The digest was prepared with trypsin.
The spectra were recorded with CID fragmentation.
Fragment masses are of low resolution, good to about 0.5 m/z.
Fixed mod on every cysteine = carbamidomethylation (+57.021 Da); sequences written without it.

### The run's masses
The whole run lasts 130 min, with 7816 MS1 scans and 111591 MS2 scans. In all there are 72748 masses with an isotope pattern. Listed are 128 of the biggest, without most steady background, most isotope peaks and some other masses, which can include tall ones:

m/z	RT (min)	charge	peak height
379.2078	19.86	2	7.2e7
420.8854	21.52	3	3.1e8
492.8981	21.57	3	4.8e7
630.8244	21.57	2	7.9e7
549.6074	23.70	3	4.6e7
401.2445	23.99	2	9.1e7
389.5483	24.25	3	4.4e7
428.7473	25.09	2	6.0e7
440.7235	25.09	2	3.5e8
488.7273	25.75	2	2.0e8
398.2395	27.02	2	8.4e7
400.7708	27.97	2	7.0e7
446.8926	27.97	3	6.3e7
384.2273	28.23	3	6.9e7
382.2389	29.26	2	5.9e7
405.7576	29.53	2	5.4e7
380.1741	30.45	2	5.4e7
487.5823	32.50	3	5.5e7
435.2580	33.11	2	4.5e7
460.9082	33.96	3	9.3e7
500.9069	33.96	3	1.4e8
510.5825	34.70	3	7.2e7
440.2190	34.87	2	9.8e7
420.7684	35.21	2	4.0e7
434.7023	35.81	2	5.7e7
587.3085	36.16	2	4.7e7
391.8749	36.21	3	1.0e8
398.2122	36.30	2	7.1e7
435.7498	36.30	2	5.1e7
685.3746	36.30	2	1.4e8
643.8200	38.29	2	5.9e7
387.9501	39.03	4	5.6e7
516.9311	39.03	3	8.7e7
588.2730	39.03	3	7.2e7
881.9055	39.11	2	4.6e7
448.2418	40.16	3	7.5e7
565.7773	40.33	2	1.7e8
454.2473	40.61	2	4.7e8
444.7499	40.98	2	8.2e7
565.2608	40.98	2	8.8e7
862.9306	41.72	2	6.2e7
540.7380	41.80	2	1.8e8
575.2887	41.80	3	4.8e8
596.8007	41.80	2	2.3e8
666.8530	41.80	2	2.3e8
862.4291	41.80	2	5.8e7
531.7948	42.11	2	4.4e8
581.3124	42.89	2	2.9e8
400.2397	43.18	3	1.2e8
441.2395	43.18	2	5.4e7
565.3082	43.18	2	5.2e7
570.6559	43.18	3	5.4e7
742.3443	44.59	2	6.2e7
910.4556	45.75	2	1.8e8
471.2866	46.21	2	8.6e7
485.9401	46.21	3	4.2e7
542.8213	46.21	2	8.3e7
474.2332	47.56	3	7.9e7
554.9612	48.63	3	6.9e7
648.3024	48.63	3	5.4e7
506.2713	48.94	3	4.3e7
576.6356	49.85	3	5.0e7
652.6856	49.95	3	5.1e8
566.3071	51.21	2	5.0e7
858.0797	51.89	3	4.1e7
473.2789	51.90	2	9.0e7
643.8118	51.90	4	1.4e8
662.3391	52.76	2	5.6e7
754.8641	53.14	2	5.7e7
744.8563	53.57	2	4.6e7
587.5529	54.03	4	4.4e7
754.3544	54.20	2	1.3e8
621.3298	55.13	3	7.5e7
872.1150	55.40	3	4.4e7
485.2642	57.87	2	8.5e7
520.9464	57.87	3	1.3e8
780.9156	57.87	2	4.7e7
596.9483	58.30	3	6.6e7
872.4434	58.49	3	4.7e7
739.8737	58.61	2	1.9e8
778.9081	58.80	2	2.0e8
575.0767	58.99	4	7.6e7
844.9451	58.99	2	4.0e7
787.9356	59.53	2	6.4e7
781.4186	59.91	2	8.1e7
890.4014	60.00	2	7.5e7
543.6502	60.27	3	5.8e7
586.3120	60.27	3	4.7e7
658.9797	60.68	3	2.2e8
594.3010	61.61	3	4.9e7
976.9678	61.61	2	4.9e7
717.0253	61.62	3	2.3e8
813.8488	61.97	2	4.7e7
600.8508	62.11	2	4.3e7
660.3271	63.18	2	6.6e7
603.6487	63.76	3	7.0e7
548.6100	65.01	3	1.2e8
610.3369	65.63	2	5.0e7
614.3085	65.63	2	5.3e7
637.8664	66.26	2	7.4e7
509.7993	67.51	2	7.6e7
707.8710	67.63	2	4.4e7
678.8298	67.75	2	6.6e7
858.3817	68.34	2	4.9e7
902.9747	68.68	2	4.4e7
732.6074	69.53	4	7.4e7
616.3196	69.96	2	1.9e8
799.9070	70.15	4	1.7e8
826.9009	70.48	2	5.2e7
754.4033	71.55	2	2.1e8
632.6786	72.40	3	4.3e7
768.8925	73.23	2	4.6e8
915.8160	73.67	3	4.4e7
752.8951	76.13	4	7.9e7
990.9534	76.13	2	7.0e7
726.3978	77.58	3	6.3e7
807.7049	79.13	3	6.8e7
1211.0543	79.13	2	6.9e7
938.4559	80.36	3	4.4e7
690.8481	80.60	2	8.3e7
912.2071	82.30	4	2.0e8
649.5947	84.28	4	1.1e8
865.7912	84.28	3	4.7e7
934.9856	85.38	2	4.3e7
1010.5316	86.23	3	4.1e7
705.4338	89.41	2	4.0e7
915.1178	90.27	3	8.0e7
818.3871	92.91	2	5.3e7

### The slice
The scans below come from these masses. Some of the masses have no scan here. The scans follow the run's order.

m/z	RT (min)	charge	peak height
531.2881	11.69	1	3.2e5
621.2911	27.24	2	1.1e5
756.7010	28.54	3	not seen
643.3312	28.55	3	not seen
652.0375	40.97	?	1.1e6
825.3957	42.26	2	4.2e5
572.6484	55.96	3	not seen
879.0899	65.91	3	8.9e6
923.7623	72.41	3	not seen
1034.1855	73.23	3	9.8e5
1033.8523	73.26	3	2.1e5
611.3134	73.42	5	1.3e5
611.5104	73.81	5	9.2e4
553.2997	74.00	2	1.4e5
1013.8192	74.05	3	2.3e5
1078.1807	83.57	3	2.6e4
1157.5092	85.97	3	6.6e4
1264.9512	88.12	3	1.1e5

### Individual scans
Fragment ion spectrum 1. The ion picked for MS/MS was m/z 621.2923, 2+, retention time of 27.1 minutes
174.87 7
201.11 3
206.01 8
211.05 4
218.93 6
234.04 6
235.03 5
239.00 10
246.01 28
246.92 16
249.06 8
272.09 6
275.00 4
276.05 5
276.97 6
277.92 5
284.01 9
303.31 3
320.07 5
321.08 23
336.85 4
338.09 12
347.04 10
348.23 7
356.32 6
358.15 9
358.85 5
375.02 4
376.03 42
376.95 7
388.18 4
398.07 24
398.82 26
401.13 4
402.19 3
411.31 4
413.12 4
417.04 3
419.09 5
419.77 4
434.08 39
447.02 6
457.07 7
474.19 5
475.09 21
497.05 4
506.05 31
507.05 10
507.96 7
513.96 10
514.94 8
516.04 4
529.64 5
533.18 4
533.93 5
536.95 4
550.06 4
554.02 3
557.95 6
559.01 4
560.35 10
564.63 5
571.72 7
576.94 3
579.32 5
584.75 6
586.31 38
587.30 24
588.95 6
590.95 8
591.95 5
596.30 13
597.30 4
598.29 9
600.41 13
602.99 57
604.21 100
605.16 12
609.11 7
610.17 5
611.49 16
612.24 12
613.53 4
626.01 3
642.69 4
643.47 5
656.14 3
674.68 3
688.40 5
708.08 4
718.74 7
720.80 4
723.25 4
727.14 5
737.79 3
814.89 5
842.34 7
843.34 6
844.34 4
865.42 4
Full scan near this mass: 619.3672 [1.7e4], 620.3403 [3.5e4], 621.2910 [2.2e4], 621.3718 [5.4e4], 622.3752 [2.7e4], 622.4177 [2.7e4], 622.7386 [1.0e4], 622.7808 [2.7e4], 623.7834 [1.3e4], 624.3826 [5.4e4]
Peptide: SPDVDTPEQPR with an M+1 precursor, 35%; none of these, 65%
Peak assignments: 842.34 (y7)

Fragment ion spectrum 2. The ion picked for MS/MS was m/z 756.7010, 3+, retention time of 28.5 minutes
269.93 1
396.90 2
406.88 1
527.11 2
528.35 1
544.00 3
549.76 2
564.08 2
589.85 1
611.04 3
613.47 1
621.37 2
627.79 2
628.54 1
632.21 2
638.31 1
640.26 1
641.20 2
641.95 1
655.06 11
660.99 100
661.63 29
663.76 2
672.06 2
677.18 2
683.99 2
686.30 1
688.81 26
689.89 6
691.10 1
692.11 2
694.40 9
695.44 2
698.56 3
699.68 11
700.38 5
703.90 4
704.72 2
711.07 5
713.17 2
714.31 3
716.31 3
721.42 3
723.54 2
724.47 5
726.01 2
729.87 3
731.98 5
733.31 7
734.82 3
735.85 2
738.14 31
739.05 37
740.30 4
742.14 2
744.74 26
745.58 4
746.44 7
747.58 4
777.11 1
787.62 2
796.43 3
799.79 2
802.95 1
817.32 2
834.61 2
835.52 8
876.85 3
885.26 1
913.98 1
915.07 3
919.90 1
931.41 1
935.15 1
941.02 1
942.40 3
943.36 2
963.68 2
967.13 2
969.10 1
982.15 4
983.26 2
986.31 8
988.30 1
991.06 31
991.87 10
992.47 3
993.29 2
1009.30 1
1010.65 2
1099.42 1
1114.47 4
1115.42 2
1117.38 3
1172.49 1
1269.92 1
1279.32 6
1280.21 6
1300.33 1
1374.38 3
Peptide: EGTPGGTAQAGVEAQPARAENEK, 90%
Peak assignments: 660.99 (y20 3+), 991.06 (y20 2+), 688.81 (y21-H2O 3+), 655.06 (y20-H2O 3+), 699.68 (y13 2+), 746.44 (y6), 747.58 (y6 isotope), 942.40 (y19 2+), 817.32 (y7)

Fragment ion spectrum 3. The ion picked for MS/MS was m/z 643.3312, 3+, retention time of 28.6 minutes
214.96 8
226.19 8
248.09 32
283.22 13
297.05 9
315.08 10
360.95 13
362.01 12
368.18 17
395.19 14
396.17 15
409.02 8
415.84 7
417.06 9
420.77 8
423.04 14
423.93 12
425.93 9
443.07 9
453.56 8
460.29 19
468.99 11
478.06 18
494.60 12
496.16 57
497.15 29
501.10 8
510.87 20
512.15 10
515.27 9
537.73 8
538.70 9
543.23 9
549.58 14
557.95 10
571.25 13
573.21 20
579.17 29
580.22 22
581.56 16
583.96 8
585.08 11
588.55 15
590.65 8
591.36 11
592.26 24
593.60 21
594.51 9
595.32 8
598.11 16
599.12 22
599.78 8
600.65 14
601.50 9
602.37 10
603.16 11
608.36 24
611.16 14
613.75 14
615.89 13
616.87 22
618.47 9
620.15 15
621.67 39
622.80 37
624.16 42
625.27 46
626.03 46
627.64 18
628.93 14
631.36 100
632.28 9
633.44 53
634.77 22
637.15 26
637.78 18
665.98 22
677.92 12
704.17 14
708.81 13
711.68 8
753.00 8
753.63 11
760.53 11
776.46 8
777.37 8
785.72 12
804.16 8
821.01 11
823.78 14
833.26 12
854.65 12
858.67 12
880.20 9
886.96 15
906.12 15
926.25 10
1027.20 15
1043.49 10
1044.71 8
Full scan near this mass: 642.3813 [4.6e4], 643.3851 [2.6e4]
Peptide: HGKPVNAESQNSVGVFTR with an M+1 precursor, 25%; none of these, 75%
Peak assignments: 633.44 (b6), 625.27 (b12 2+), 637.15 (prec-H2O 3+), 423.04 (y3), 753.00 (b15 2+), 501.10 (b5-H2O)

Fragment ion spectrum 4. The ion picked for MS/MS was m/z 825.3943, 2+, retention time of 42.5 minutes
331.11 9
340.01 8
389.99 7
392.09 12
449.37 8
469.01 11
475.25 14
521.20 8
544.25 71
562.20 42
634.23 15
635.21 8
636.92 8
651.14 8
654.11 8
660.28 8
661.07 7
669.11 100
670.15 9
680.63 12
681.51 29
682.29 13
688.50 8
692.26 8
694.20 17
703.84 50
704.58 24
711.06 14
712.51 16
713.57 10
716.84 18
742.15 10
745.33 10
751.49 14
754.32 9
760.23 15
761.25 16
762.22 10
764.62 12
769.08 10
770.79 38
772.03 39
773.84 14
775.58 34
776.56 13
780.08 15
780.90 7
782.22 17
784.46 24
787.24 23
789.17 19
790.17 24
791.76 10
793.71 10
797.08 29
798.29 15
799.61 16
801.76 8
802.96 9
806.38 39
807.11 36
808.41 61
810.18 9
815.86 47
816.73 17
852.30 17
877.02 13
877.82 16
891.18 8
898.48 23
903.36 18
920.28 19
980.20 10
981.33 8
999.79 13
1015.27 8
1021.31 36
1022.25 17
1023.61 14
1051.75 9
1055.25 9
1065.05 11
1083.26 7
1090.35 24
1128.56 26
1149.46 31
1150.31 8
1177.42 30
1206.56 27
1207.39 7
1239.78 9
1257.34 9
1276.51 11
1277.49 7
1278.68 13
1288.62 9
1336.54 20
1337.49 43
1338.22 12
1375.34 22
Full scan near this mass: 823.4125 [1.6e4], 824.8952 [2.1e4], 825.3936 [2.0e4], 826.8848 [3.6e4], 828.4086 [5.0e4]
Peptide: LEEAGGATSAQIEMNK with an M+1 precursor, 50%; none of these, 50%
Peak assignments: 703.84 (y14 2+), 815.86 (prec-H2O 2+), 1021.31 (y9), 1149.46 (y11), 1206.56 (y12), 1128.56 (b12), 920.28 (y8), 1022.25 (y9 isotope), 634.23 (y5), 392.09 (y3), 745.33 (y6-NH3), 1015.27 (b11), 635.21 (y5 isotope), 1150.31 (y11 isotope), 521.20 (y4), 1207.39 (y12 isotope)

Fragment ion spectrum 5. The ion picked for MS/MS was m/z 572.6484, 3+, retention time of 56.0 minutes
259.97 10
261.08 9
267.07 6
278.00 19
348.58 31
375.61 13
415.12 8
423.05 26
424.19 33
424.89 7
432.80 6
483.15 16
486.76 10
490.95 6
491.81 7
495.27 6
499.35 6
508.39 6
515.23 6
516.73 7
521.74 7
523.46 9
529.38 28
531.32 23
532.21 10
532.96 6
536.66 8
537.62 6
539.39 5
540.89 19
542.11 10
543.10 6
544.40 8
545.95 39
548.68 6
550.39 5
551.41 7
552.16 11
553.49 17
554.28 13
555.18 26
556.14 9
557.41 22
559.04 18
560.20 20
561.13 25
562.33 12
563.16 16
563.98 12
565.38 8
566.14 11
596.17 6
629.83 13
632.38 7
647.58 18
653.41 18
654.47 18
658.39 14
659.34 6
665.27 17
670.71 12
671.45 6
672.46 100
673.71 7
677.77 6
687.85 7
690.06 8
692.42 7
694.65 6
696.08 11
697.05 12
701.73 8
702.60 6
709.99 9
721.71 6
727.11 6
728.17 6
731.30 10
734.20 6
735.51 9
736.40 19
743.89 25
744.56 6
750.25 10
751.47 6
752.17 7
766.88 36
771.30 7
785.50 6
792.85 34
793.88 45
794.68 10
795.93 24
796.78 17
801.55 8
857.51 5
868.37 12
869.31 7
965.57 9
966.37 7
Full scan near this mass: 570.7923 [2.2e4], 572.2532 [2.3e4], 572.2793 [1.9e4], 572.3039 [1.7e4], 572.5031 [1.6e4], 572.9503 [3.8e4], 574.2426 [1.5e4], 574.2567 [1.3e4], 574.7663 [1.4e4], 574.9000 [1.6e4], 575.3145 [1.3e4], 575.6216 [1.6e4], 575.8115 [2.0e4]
Peptide: ALMGGGGKAKVSGRPSSR, 55%; none of these, 45%
Peak assignments: 672.46 (y14 2+ or b8), 766.88 (y16 2+), 529.38 (b12 2+), 544.40 (b7)

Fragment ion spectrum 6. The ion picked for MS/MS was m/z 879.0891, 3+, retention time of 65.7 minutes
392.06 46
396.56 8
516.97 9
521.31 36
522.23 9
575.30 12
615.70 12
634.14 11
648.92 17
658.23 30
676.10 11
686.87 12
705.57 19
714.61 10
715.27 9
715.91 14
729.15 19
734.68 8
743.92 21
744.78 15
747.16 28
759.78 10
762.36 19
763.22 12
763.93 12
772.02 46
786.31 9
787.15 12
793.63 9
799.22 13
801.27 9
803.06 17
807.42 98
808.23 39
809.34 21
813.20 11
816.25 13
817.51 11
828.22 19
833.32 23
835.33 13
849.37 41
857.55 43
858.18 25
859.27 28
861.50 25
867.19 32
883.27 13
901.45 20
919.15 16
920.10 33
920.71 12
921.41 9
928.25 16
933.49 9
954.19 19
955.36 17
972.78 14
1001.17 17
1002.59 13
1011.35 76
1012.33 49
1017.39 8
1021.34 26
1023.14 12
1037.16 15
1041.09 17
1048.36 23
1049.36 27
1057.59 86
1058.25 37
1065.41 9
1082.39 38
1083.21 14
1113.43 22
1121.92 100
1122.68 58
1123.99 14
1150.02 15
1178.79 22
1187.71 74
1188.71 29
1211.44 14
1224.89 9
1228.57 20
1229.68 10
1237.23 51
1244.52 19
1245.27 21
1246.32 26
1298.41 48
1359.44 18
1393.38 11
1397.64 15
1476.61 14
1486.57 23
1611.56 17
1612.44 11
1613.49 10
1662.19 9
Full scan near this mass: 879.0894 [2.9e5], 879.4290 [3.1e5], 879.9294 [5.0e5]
Peptide: ELEEISERLEEAGGATSAQIEMNK with an M+1 precursor, 90%
Peak assignments: 1121.92 (b21 2+), 807.42 (b15 2+), 1057.59 (b20 2+), 1011.35 (y19 2+), 1187.71 (b22 2+), 392.06 (y3), 772.02 (b14 2+), 857.55 (b16 2+), 1082.39 (b9-NH3), 521.31 (y4), 920.10 (y8), 1021.34 (y9), 833.32 (y7), 901.45 (b17 2+), 1228.57 (b10), 762.36 (y6), 1001.17 (b19 2+), 1211.44 (b10-NH3), 1083.21 (b9-NH3 isotope), 575.30 (y11 2+), 763.22 (y6 isotope), 634.14 (y5), 1229.68 (b10 isotope), 522.23 (y4 isotope)

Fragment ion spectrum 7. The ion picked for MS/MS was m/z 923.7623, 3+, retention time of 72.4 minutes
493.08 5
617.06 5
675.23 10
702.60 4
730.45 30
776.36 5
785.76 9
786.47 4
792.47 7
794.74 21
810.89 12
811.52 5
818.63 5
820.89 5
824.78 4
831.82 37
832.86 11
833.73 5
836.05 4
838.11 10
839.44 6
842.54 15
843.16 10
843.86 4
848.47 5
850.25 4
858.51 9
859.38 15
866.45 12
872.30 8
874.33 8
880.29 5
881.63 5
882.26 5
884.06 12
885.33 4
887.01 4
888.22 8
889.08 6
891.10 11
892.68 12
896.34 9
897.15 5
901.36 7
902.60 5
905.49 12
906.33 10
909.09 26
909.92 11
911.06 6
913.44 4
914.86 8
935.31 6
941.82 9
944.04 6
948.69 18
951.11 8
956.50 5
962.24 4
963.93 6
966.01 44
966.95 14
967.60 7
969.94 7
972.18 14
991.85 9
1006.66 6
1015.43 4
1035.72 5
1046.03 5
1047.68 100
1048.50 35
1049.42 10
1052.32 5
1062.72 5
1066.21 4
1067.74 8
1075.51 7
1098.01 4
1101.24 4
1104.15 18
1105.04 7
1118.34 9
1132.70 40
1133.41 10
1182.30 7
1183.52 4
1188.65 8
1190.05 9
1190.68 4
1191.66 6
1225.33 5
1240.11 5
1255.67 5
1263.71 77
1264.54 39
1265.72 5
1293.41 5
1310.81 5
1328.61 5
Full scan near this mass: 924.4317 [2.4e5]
Peptide: LEFDGLYITEQPEDDDVKGQWDR with an M+1 precursor, 90%
Peak assignments: 1047.68 (y17 2+), 1263.71 (y21 2+), 966.01 (y16 2+), 1132.70 (y19 2+), 730.45 (y12 2+), 794.74 (y13 2+), 1104.15 (y18 2+), 675.23 (b6), 1190.05 (y20 2+), 1118.34 (y9), 888.22 (y7), 889.08 (y7 isotope)

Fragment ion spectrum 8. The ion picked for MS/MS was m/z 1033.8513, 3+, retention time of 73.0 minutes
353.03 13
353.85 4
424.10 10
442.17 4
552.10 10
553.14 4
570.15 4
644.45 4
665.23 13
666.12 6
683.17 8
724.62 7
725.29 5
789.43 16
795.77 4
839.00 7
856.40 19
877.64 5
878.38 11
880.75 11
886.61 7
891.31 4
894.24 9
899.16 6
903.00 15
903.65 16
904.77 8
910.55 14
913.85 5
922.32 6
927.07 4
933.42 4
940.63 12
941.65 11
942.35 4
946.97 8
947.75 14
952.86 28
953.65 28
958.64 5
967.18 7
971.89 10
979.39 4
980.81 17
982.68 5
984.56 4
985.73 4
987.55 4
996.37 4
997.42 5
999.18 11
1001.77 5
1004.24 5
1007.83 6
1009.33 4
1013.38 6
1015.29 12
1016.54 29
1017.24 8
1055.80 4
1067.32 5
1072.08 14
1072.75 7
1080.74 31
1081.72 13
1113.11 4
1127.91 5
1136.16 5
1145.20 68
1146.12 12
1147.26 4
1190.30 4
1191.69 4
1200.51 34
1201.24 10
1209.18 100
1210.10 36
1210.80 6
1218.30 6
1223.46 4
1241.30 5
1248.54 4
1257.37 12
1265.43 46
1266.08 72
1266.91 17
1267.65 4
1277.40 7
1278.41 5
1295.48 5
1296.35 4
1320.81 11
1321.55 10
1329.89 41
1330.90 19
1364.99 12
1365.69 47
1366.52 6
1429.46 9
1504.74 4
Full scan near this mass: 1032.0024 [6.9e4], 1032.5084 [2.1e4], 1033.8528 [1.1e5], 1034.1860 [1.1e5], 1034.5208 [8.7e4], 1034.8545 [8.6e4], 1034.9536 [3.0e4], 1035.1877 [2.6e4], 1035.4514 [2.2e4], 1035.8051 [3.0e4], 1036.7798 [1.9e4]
Peptide: ELQAQLQEQQVQVEMDMSKPDLTAALR, 99%
Peak assignments: 1209.18 (y21 2+), 1266.08 (y22 2+), 1145.20 (y20 2+), 1329.89 (y23 2+), 1080.74 (y19 2+), 1016.54 (y18 2+), 952.86 (y17 2+), 856.40 (y8), 789.43 (y14 2+), 903.00 (y16 2+), 910.55 (y24 3+), 665.23 (b6-H2O), 940.63 (b8 or b16-H2O 2+), 1015.29 (b17 2+), 1364.99 (y24 2+), 1320.81 (y23-H2O 2+), 424.10 (b4-H2O), 1429.46 (y25 2+), 839.00 (y15 2+), 666.12 (b6-H2O isotope), 984.56 (y9), 570.15 (b5), 442.17 (b4), 644.45 (y6)

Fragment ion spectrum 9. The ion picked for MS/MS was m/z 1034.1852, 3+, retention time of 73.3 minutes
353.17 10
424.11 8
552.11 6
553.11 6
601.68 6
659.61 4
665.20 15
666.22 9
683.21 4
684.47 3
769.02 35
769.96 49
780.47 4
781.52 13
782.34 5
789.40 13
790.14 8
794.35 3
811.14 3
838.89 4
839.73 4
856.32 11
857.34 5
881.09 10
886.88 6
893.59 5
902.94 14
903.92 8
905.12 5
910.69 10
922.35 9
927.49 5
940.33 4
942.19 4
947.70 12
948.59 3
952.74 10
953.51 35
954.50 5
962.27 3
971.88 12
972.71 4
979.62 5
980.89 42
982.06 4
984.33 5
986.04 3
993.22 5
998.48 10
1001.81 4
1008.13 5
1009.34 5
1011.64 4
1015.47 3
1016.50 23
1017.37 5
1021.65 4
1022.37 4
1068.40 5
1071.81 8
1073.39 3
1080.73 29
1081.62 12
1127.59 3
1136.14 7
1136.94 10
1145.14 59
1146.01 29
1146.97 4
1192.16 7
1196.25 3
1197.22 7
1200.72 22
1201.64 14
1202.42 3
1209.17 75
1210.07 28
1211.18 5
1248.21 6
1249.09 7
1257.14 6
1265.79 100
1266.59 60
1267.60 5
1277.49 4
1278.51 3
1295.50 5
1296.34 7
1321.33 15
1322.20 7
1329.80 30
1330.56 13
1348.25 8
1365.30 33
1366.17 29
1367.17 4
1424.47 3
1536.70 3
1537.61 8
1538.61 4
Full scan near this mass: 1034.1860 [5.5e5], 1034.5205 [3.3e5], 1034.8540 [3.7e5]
Peptide: ELQAQLQEQQVQVEMDMSKPDLTAALR with an M+1 precursor, 90%
Peak assignments: 1265.79 (y22 2+), 1209.17 (y21 2+), 1145.14 (y20 2+), 953.51 (y25 3+), 1365.30 (y24 2+), 1329.80 (y23 2+), 1080.73 (y19 2+), 1016.50 (y18 2+), 902.94 (y16 2+), 789.40 (y14 2+), 856.32 (y8), 910.69 (y24 3+), 952.74 (y17 2+), 353.17 (b3-H2O), 922.35 (b8-H2O), 1071.81 (y10 or y19-H2O 2+), 857.34 (y8 isotope), 1068.40 (b9), 838.89 (y15 2+)

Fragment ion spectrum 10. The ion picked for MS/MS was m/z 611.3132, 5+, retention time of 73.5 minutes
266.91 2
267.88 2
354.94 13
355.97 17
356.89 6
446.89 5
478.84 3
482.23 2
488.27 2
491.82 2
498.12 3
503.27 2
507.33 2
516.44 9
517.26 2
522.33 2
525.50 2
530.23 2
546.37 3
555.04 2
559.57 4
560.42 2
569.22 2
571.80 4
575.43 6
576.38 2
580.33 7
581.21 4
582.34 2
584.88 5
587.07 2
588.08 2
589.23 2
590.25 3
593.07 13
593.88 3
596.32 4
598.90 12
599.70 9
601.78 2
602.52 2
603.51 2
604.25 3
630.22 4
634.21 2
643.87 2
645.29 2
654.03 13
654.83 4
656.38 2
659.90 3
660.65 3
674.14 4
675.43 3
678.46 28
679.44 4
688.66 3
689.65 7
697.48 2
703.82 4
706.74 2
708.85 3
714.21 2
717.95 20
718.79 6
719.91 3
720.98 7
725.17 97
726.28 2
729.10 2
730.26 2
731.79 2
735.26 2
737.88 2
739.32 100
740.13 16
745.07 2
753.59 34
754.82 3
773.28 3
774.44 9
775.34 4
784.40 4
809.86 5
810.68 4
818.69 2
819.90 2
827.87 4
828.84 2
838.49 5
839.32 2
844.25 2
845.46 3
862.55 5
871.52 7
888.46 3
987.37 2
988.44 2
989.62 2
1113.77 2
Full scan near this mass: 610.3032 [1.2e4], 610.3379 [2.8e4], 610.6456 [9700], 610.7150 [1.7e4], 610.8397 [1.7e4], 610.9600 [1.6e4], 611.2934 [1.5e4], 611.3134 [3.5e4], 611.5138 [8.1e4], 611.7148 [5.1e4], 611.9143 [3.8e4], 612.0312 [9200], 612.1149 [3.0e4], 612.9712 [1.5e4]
Peptide: VGWARPELRPDVELGADDLAYVFNGHR, 99%
Peak assignments: 753.59 (b13 2+), 717.95 (y13 2+), 593.07 (y16 3+), 774.44 (y14 2+), 630.22 (y5)

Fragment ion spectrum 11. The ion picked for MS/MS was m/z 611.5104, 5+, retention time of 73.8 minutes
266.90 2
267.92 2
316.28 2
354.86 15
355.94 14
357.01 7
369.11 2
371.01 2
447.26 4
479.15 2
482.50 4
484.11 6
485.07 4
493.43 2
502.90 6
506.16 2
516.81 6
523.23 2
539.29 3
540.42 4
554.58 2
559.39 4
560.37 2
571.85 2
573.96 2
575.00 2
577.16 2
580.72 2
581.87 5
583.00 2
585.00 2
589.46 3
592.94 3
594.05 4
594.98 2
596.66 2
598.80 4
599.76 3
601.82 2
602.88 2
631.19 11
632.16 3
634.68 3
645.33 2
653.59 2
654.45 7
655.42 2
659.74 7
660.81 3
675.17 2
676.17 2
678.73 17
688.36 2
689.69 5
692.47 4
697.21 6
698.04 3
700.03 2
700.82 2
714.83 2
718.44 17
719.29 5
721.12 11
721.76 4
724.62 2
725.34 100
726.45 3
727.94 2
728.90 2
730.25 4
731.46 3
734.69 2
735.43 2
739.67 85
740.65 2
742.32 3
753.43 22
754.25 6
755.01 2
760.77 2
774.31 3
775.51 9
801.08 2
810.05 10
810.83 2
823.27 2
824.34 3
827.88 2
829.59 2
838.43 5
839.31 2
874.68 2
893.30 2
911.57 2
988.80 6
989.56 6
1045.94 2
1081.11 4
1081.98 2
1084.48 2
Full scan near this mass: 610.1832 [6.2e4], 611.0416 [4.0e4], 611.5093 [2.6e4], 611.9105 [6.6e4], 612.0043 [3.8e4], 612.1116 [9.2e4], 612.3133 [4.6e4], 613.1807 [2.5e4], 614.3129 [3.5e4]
Peptide: VGWARPELRPDVELGADDLAYVFN(+0.98)GHR, 90%
Peak assignments: 753.43 (b13 2+ or y20 3+), 718.44 (y13 2+), 631.19 (y5), 721.12 (b20 3+), 810.05 (b14 2+), 632.16 (y5 isotope), 369.11 (y3)

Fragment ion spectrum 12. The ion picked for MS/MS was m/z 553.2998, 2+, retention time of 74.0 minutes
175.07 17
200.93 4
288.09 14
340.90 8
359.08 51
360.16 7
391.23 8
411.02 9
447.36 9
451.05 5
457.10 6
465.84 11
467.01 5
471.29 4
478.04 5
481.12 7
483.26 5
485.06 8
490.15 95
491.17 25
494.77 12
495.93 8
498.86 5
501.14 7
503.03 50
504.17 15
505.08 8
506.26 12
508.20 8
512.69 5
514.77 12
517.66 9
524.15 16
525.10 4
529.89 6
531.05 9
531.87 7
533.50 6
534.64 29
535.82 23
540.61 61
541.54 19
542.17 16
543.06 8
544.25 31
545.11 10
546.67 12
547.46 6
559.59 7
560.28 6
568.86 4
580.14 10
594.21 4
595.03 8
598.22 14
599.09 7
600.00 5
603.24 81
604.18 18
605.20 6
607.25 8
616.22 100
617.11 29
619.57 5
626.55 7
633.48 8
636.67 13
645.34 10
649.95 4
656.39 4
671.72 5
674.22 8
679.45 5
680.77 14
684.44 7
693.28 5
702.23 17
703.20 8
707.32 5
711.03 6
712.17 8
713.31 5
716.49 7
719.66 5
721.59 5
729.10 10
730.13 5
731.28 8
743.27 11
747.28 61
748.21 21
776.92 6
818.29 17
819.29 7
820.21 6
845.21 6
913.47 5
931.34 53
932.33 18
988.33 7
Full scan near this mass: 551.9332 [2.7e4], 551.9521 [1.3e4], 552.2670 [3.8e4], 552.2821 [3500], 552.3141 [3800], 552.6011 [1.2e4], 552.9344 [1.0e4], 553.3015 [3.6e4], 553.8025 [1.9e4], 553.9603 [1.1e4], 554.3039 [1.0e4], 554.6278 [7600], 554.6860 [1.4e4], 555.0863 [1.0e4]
Peptide: ISSSGALMALGV, 99%
Peak assignments: 616.22 (b7), 490.15 (y5), 603.24 (y6), 747.28 (b8), 931.34 (b10), 359.08 (y4), 503.03 (b6), 544.25 (prec-H2O 2+), 617.11 (b7 isotope), 491.17 (y5 isotope), 748.21 (b8 isotope), 932.33 (b10 isotope), 604.18 (y6 isotope), 818.29 (y9 or b9), 175.07 (y2), 504.17 (b6 isotope), 288.09 (y3 or b3), 598.22 (b7-H2O), 485.06 (b6-H2O), 731.28 (y8), 674.22 (y7), 360.16 (y4 isotope), 988.33 (b11), 599.09 (b7-H2O isotope), 913.47 (b10-H2O), 200.93 (b2)

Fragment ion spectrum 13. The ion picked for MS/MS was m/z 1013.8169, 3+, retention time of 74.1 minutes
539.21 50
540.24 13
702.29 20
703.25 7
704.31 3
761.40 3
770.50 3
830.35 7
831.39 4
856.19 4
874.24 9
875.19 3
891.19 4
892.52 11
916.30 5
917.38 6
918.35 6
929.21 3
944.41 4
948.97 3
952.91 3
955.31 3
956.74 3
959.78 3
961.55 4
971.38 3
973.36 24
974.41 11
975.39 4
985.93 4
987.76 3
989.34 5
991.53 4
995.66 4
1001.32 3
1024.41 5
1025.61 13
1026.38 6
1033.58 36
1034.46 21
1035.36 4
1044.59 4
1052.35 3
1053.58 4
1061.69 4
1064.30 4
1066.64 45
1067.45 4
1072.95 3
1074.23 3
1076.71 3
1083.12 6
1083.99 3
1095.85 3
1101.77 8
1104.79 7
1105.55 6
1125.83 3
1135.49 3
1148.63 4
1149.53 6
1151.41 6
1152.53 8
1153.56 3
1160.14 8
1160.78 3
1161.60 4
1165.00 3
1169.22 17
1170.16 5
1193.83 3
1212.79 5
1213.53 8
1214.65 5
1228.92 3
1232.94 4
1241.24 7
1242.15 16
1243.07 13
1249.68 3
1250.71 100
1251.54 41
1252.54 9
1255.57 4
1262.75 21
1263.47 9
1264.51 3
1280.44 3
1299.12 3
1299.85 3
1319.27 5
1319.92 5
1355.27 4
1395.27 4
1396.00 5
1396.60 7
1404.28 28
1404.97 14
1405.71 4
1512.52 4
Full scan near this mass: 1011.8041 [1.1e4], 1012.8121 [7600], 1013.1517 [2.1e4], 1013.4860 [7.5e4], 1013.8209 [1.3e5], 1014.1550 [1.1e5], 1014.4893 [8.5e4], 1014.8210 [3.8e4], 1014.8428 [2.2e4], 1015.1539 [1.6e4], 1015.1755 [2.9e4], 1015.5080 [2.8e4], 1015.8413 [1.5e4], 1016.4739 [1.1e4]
Peptide: SGDAAIVEMVPGKPM(+15.99)CVESFSQYPPLGR with an M+1 precursor, 85%; none of these, 15%
Peak assignments: 1250.71 (b23 2+), 539.21 (y5), 1033.58 (y18 2+), 1404.28 (b26 2+), 973.36 (b10), 1262.75 (y22 2+), 702.29 (y6), 1169.22 (b22 2+), 540.24 (y5 isotope), 974.41 (b10 isotope), 892.52 (y15 2+), 874.24 (b9), 1263.47 (y11-NH3), 703.25 (y6 isotope), 917.38 (y8), 1151.41 (y10), 1255.57 (b13), 1280.44 (y11), 1264.51 (y11-NH3 isotope), 875.19 (b9 isotope)

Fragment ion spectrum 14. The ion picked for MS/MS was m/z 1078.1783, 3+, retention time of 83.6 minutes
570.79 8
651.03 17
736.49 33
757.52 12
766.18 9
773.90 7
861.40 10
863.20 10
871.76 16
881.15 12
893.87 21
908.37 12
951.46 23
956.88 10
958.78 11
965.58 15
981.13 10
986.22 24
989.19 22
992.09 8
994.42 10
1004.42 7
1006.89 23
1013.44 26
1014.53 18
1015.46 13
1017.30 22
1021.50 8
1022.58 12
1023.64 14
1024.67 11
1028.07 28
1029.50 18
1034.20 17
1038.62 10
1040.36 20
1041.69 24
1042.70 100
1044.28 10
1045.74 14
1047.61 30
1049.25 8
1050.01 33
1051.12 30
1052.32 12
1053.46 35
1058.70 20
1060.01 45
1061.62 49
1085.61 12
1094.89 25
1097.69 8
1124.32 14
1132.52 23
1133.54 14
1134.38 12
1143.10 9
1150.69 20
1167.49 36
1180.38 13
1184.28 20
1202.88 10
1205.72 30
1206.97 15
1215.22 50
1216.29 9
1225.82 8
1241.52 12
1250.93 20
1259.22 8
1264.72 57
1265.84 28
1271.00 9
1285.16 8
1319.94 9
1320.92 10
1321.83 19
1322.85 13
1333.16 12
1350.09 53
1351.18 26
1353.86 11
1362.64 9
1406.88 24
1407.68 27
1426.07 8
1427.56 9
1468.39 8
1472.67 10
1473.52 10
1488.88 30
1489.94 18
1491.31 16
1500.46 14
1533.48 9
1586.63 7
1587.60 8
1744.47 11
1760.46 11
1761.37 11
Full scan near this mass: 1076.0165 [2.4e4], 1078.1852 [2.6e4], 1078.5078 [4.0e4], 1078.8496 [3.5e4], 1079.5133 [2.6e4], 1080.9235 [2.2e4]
Peptide: QGSTTDNACHLFAELDPNQPASAIVN(+0.98)FVSK, 30%; none of these, 70%
Peak assignments: 1167.49 (b11-H2O), 965.58 (y9), 1500.46 (b28 2+), 881.15 (b16 2+), 1472.67 (y14), 1473.52 (y14 isotope), 1319.94 (b25 2+)

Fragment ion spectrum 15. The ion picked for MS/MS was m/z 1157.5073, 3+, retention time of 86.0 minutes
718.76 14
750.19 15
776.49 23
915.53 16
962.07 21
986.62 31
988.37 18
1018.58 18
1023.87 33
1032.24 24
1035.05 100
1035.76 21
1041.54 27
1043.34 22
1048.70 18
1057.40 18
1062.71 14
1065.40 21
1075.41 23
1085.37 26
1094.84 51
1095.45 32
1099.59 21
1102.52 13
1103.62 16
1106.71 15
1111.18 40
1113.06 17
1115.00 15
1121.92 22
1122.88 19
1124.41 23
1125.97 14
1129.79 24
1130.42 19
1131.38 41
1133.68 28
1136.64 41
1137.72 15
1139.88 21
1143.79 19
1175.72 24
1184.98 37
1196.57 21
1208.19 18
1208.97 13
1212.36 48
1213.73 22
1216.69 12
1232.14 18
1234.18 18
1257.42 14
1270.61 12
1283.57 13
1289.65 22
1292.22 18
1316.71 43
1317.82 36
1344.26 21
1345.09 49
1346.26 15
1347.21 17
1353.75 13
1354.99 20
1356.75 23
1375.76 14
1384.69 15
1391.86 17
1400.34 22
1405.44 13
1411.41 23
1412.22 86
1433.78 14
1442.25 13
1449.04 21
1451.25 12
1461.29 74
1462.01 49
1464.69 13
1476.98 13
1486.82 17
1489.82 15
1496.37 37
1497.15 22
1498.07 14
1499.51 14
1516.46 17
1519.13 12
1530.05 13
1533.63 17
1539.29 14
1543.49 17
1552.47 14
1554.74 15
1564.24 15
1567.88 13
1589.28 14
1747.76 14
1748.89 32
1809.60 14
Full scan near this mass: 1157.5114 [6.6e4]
Peptide: ADYQAVDDEIEANIEEIDANEEDIDDGFRR with an M+1 precursor, 50%; none of these, 50%
Peak assignments: 1461.29 (y25 2+), 1111.18 (y19 2+), 1496.37 (b27 2+ or y26 2+), 1095.45 (y28 3+), 1175.72 (y20 2+), 776.49 (y13 2+), 1075.41 (y18 2+), 962.07 (y16 2+), 1232.14 (y21 2+), 1018.58 (y17 2+), 1533.63 (y13-H2O)

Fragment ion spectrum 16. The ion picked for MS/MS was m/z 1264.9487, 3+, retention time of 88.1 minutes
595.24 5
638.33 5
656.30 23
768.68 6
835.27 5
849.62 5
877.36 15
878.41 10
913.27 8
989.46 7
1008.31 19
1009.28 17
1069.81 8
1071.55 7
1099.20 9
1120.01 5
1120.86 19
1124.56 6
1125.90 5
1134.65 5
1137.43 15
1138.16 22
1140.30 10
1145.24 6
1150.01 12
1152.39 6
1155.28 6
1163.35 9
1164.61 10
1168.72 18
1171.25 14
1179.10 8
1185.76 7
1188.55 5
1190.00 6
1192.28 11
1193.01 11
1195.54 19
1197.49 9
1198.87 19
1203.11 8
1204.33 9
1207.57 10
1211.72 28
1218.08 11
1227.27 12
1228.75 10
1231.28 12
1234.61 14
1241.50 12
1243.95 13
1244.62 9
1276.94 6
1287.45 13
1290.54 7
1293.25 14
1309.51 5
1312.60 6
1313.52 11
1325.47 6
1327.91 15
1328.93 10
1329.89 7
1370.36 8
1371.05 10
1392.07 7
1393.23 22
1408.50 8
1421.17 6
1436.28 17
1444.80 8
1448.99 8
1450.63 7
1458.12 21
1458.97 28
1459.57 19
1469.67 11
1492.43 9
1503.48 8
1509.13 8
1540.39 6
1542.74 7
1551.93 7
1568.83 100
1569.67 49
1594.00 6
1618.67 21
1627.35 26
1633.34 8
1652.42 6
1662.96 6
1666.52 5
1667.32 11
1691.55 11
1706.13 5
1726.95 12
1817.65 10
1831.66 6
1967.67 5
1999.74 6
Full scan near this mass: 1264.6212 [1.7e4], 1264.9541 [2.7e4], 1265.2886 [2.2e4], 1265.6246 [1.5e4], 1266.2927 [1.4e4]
Peptide: KAEEVVPPAMYQFSQYVCQ(+0.98)QTGLEMPQLPTPPK, 35%; KAEEVVPPAMYQFSQYVCQQ(+0.98)TGLEMPQLPTPPK, 25%; KAEEVVPPAMYQFSQ(+0.98)YVCQQTGLEMPQLPTPPK, 10%; KAEEVVPPAMYQFSQYVCQQTGLEMPQLPTPPK with an M+1 precursor, 10%; none of these, 20%
Peak assignments, assuming the first: 1568.83 (y27 2+), 1458.97 (b25 2+), 656.30 (b6), 1393.23 (b24 2+), 1618.67 (y28 2+ or b28-H2O 2+), 1008.31 (y9), 1137.43 (y10), 877.36 (y8), 1234.61 (b21-H2O 2+), 1243.95 (b21 2+), 1726.95 (b30 2+), 1193.01 (b20 2+), 1667.32 (b29-H2O 2+), 878.41 (y8 isotope), 1371.05 (y23 2+), 1197.49 (b11-H2O), 913.27 (y16 2+), 1408.50 (y13), 1290.54 (y12-NH3), 1325.47 (b12-H2O), 638.33 (b6-H2O), 1967.67 (b17), 1120.01 (b19-H2O 2+)

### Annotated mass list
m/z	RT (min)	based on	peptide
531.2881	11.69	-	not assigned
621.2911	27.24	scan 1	SPDVDTPEQPR with an M+1 precursor (only a guess)
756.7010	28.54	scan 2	EGTPGGTAQAGVEAQPARAENEK
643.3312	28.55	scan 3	HGKPVNAESQNSVGVFTR with an M+1 precursor (only a guess)
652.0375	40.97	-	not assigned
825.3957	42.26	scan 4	LEEAGGATSAQIEMNK with an M+1 precursor (uncertain)
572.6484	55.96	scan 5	ALMGGGGKAKVSGRPSSR (uncertain)
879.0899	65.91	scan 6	ELEEISERLEEAGGATSAQIEMNK with an M+1 precursor
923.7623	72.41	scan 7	LEFDGLYITEQPEDDDVKGQWDR with an M+1 precursor
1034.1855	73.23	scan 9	ELQAQLQEQQVQVEMDMSKPDLTAALR with an M+1 precursor
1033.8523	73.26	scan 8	ELQAQLQEQQVQVEMDMSKPDLTAALR
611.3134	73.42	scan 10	VGWARPELRPDVELGADDLAYVFNGHR
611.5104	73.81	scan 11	VGWARPELRPDVELGADDLAYVFN(+0.98)GHR
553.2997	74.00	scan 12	ISSSGALMALGV
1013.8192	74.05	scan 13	SGDAAIVEMVPGKPM(+15.99)CVESFSQYPPLGR with an M+1 precursor
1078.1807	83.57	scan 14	QGSTTDNACHLFAELDPNQPASAIVN(+0.98)FVSK (only a guess)
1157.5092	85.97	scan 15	ADYQAVDDEIEANIEEIDANEEDIDDGFRR with an M+1 precursor (uncertain)
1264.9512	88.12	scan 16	KAEEVVPPAMYQFSQYVCQ(+0.98)QTGLEMPQLPTPPK (only a guess)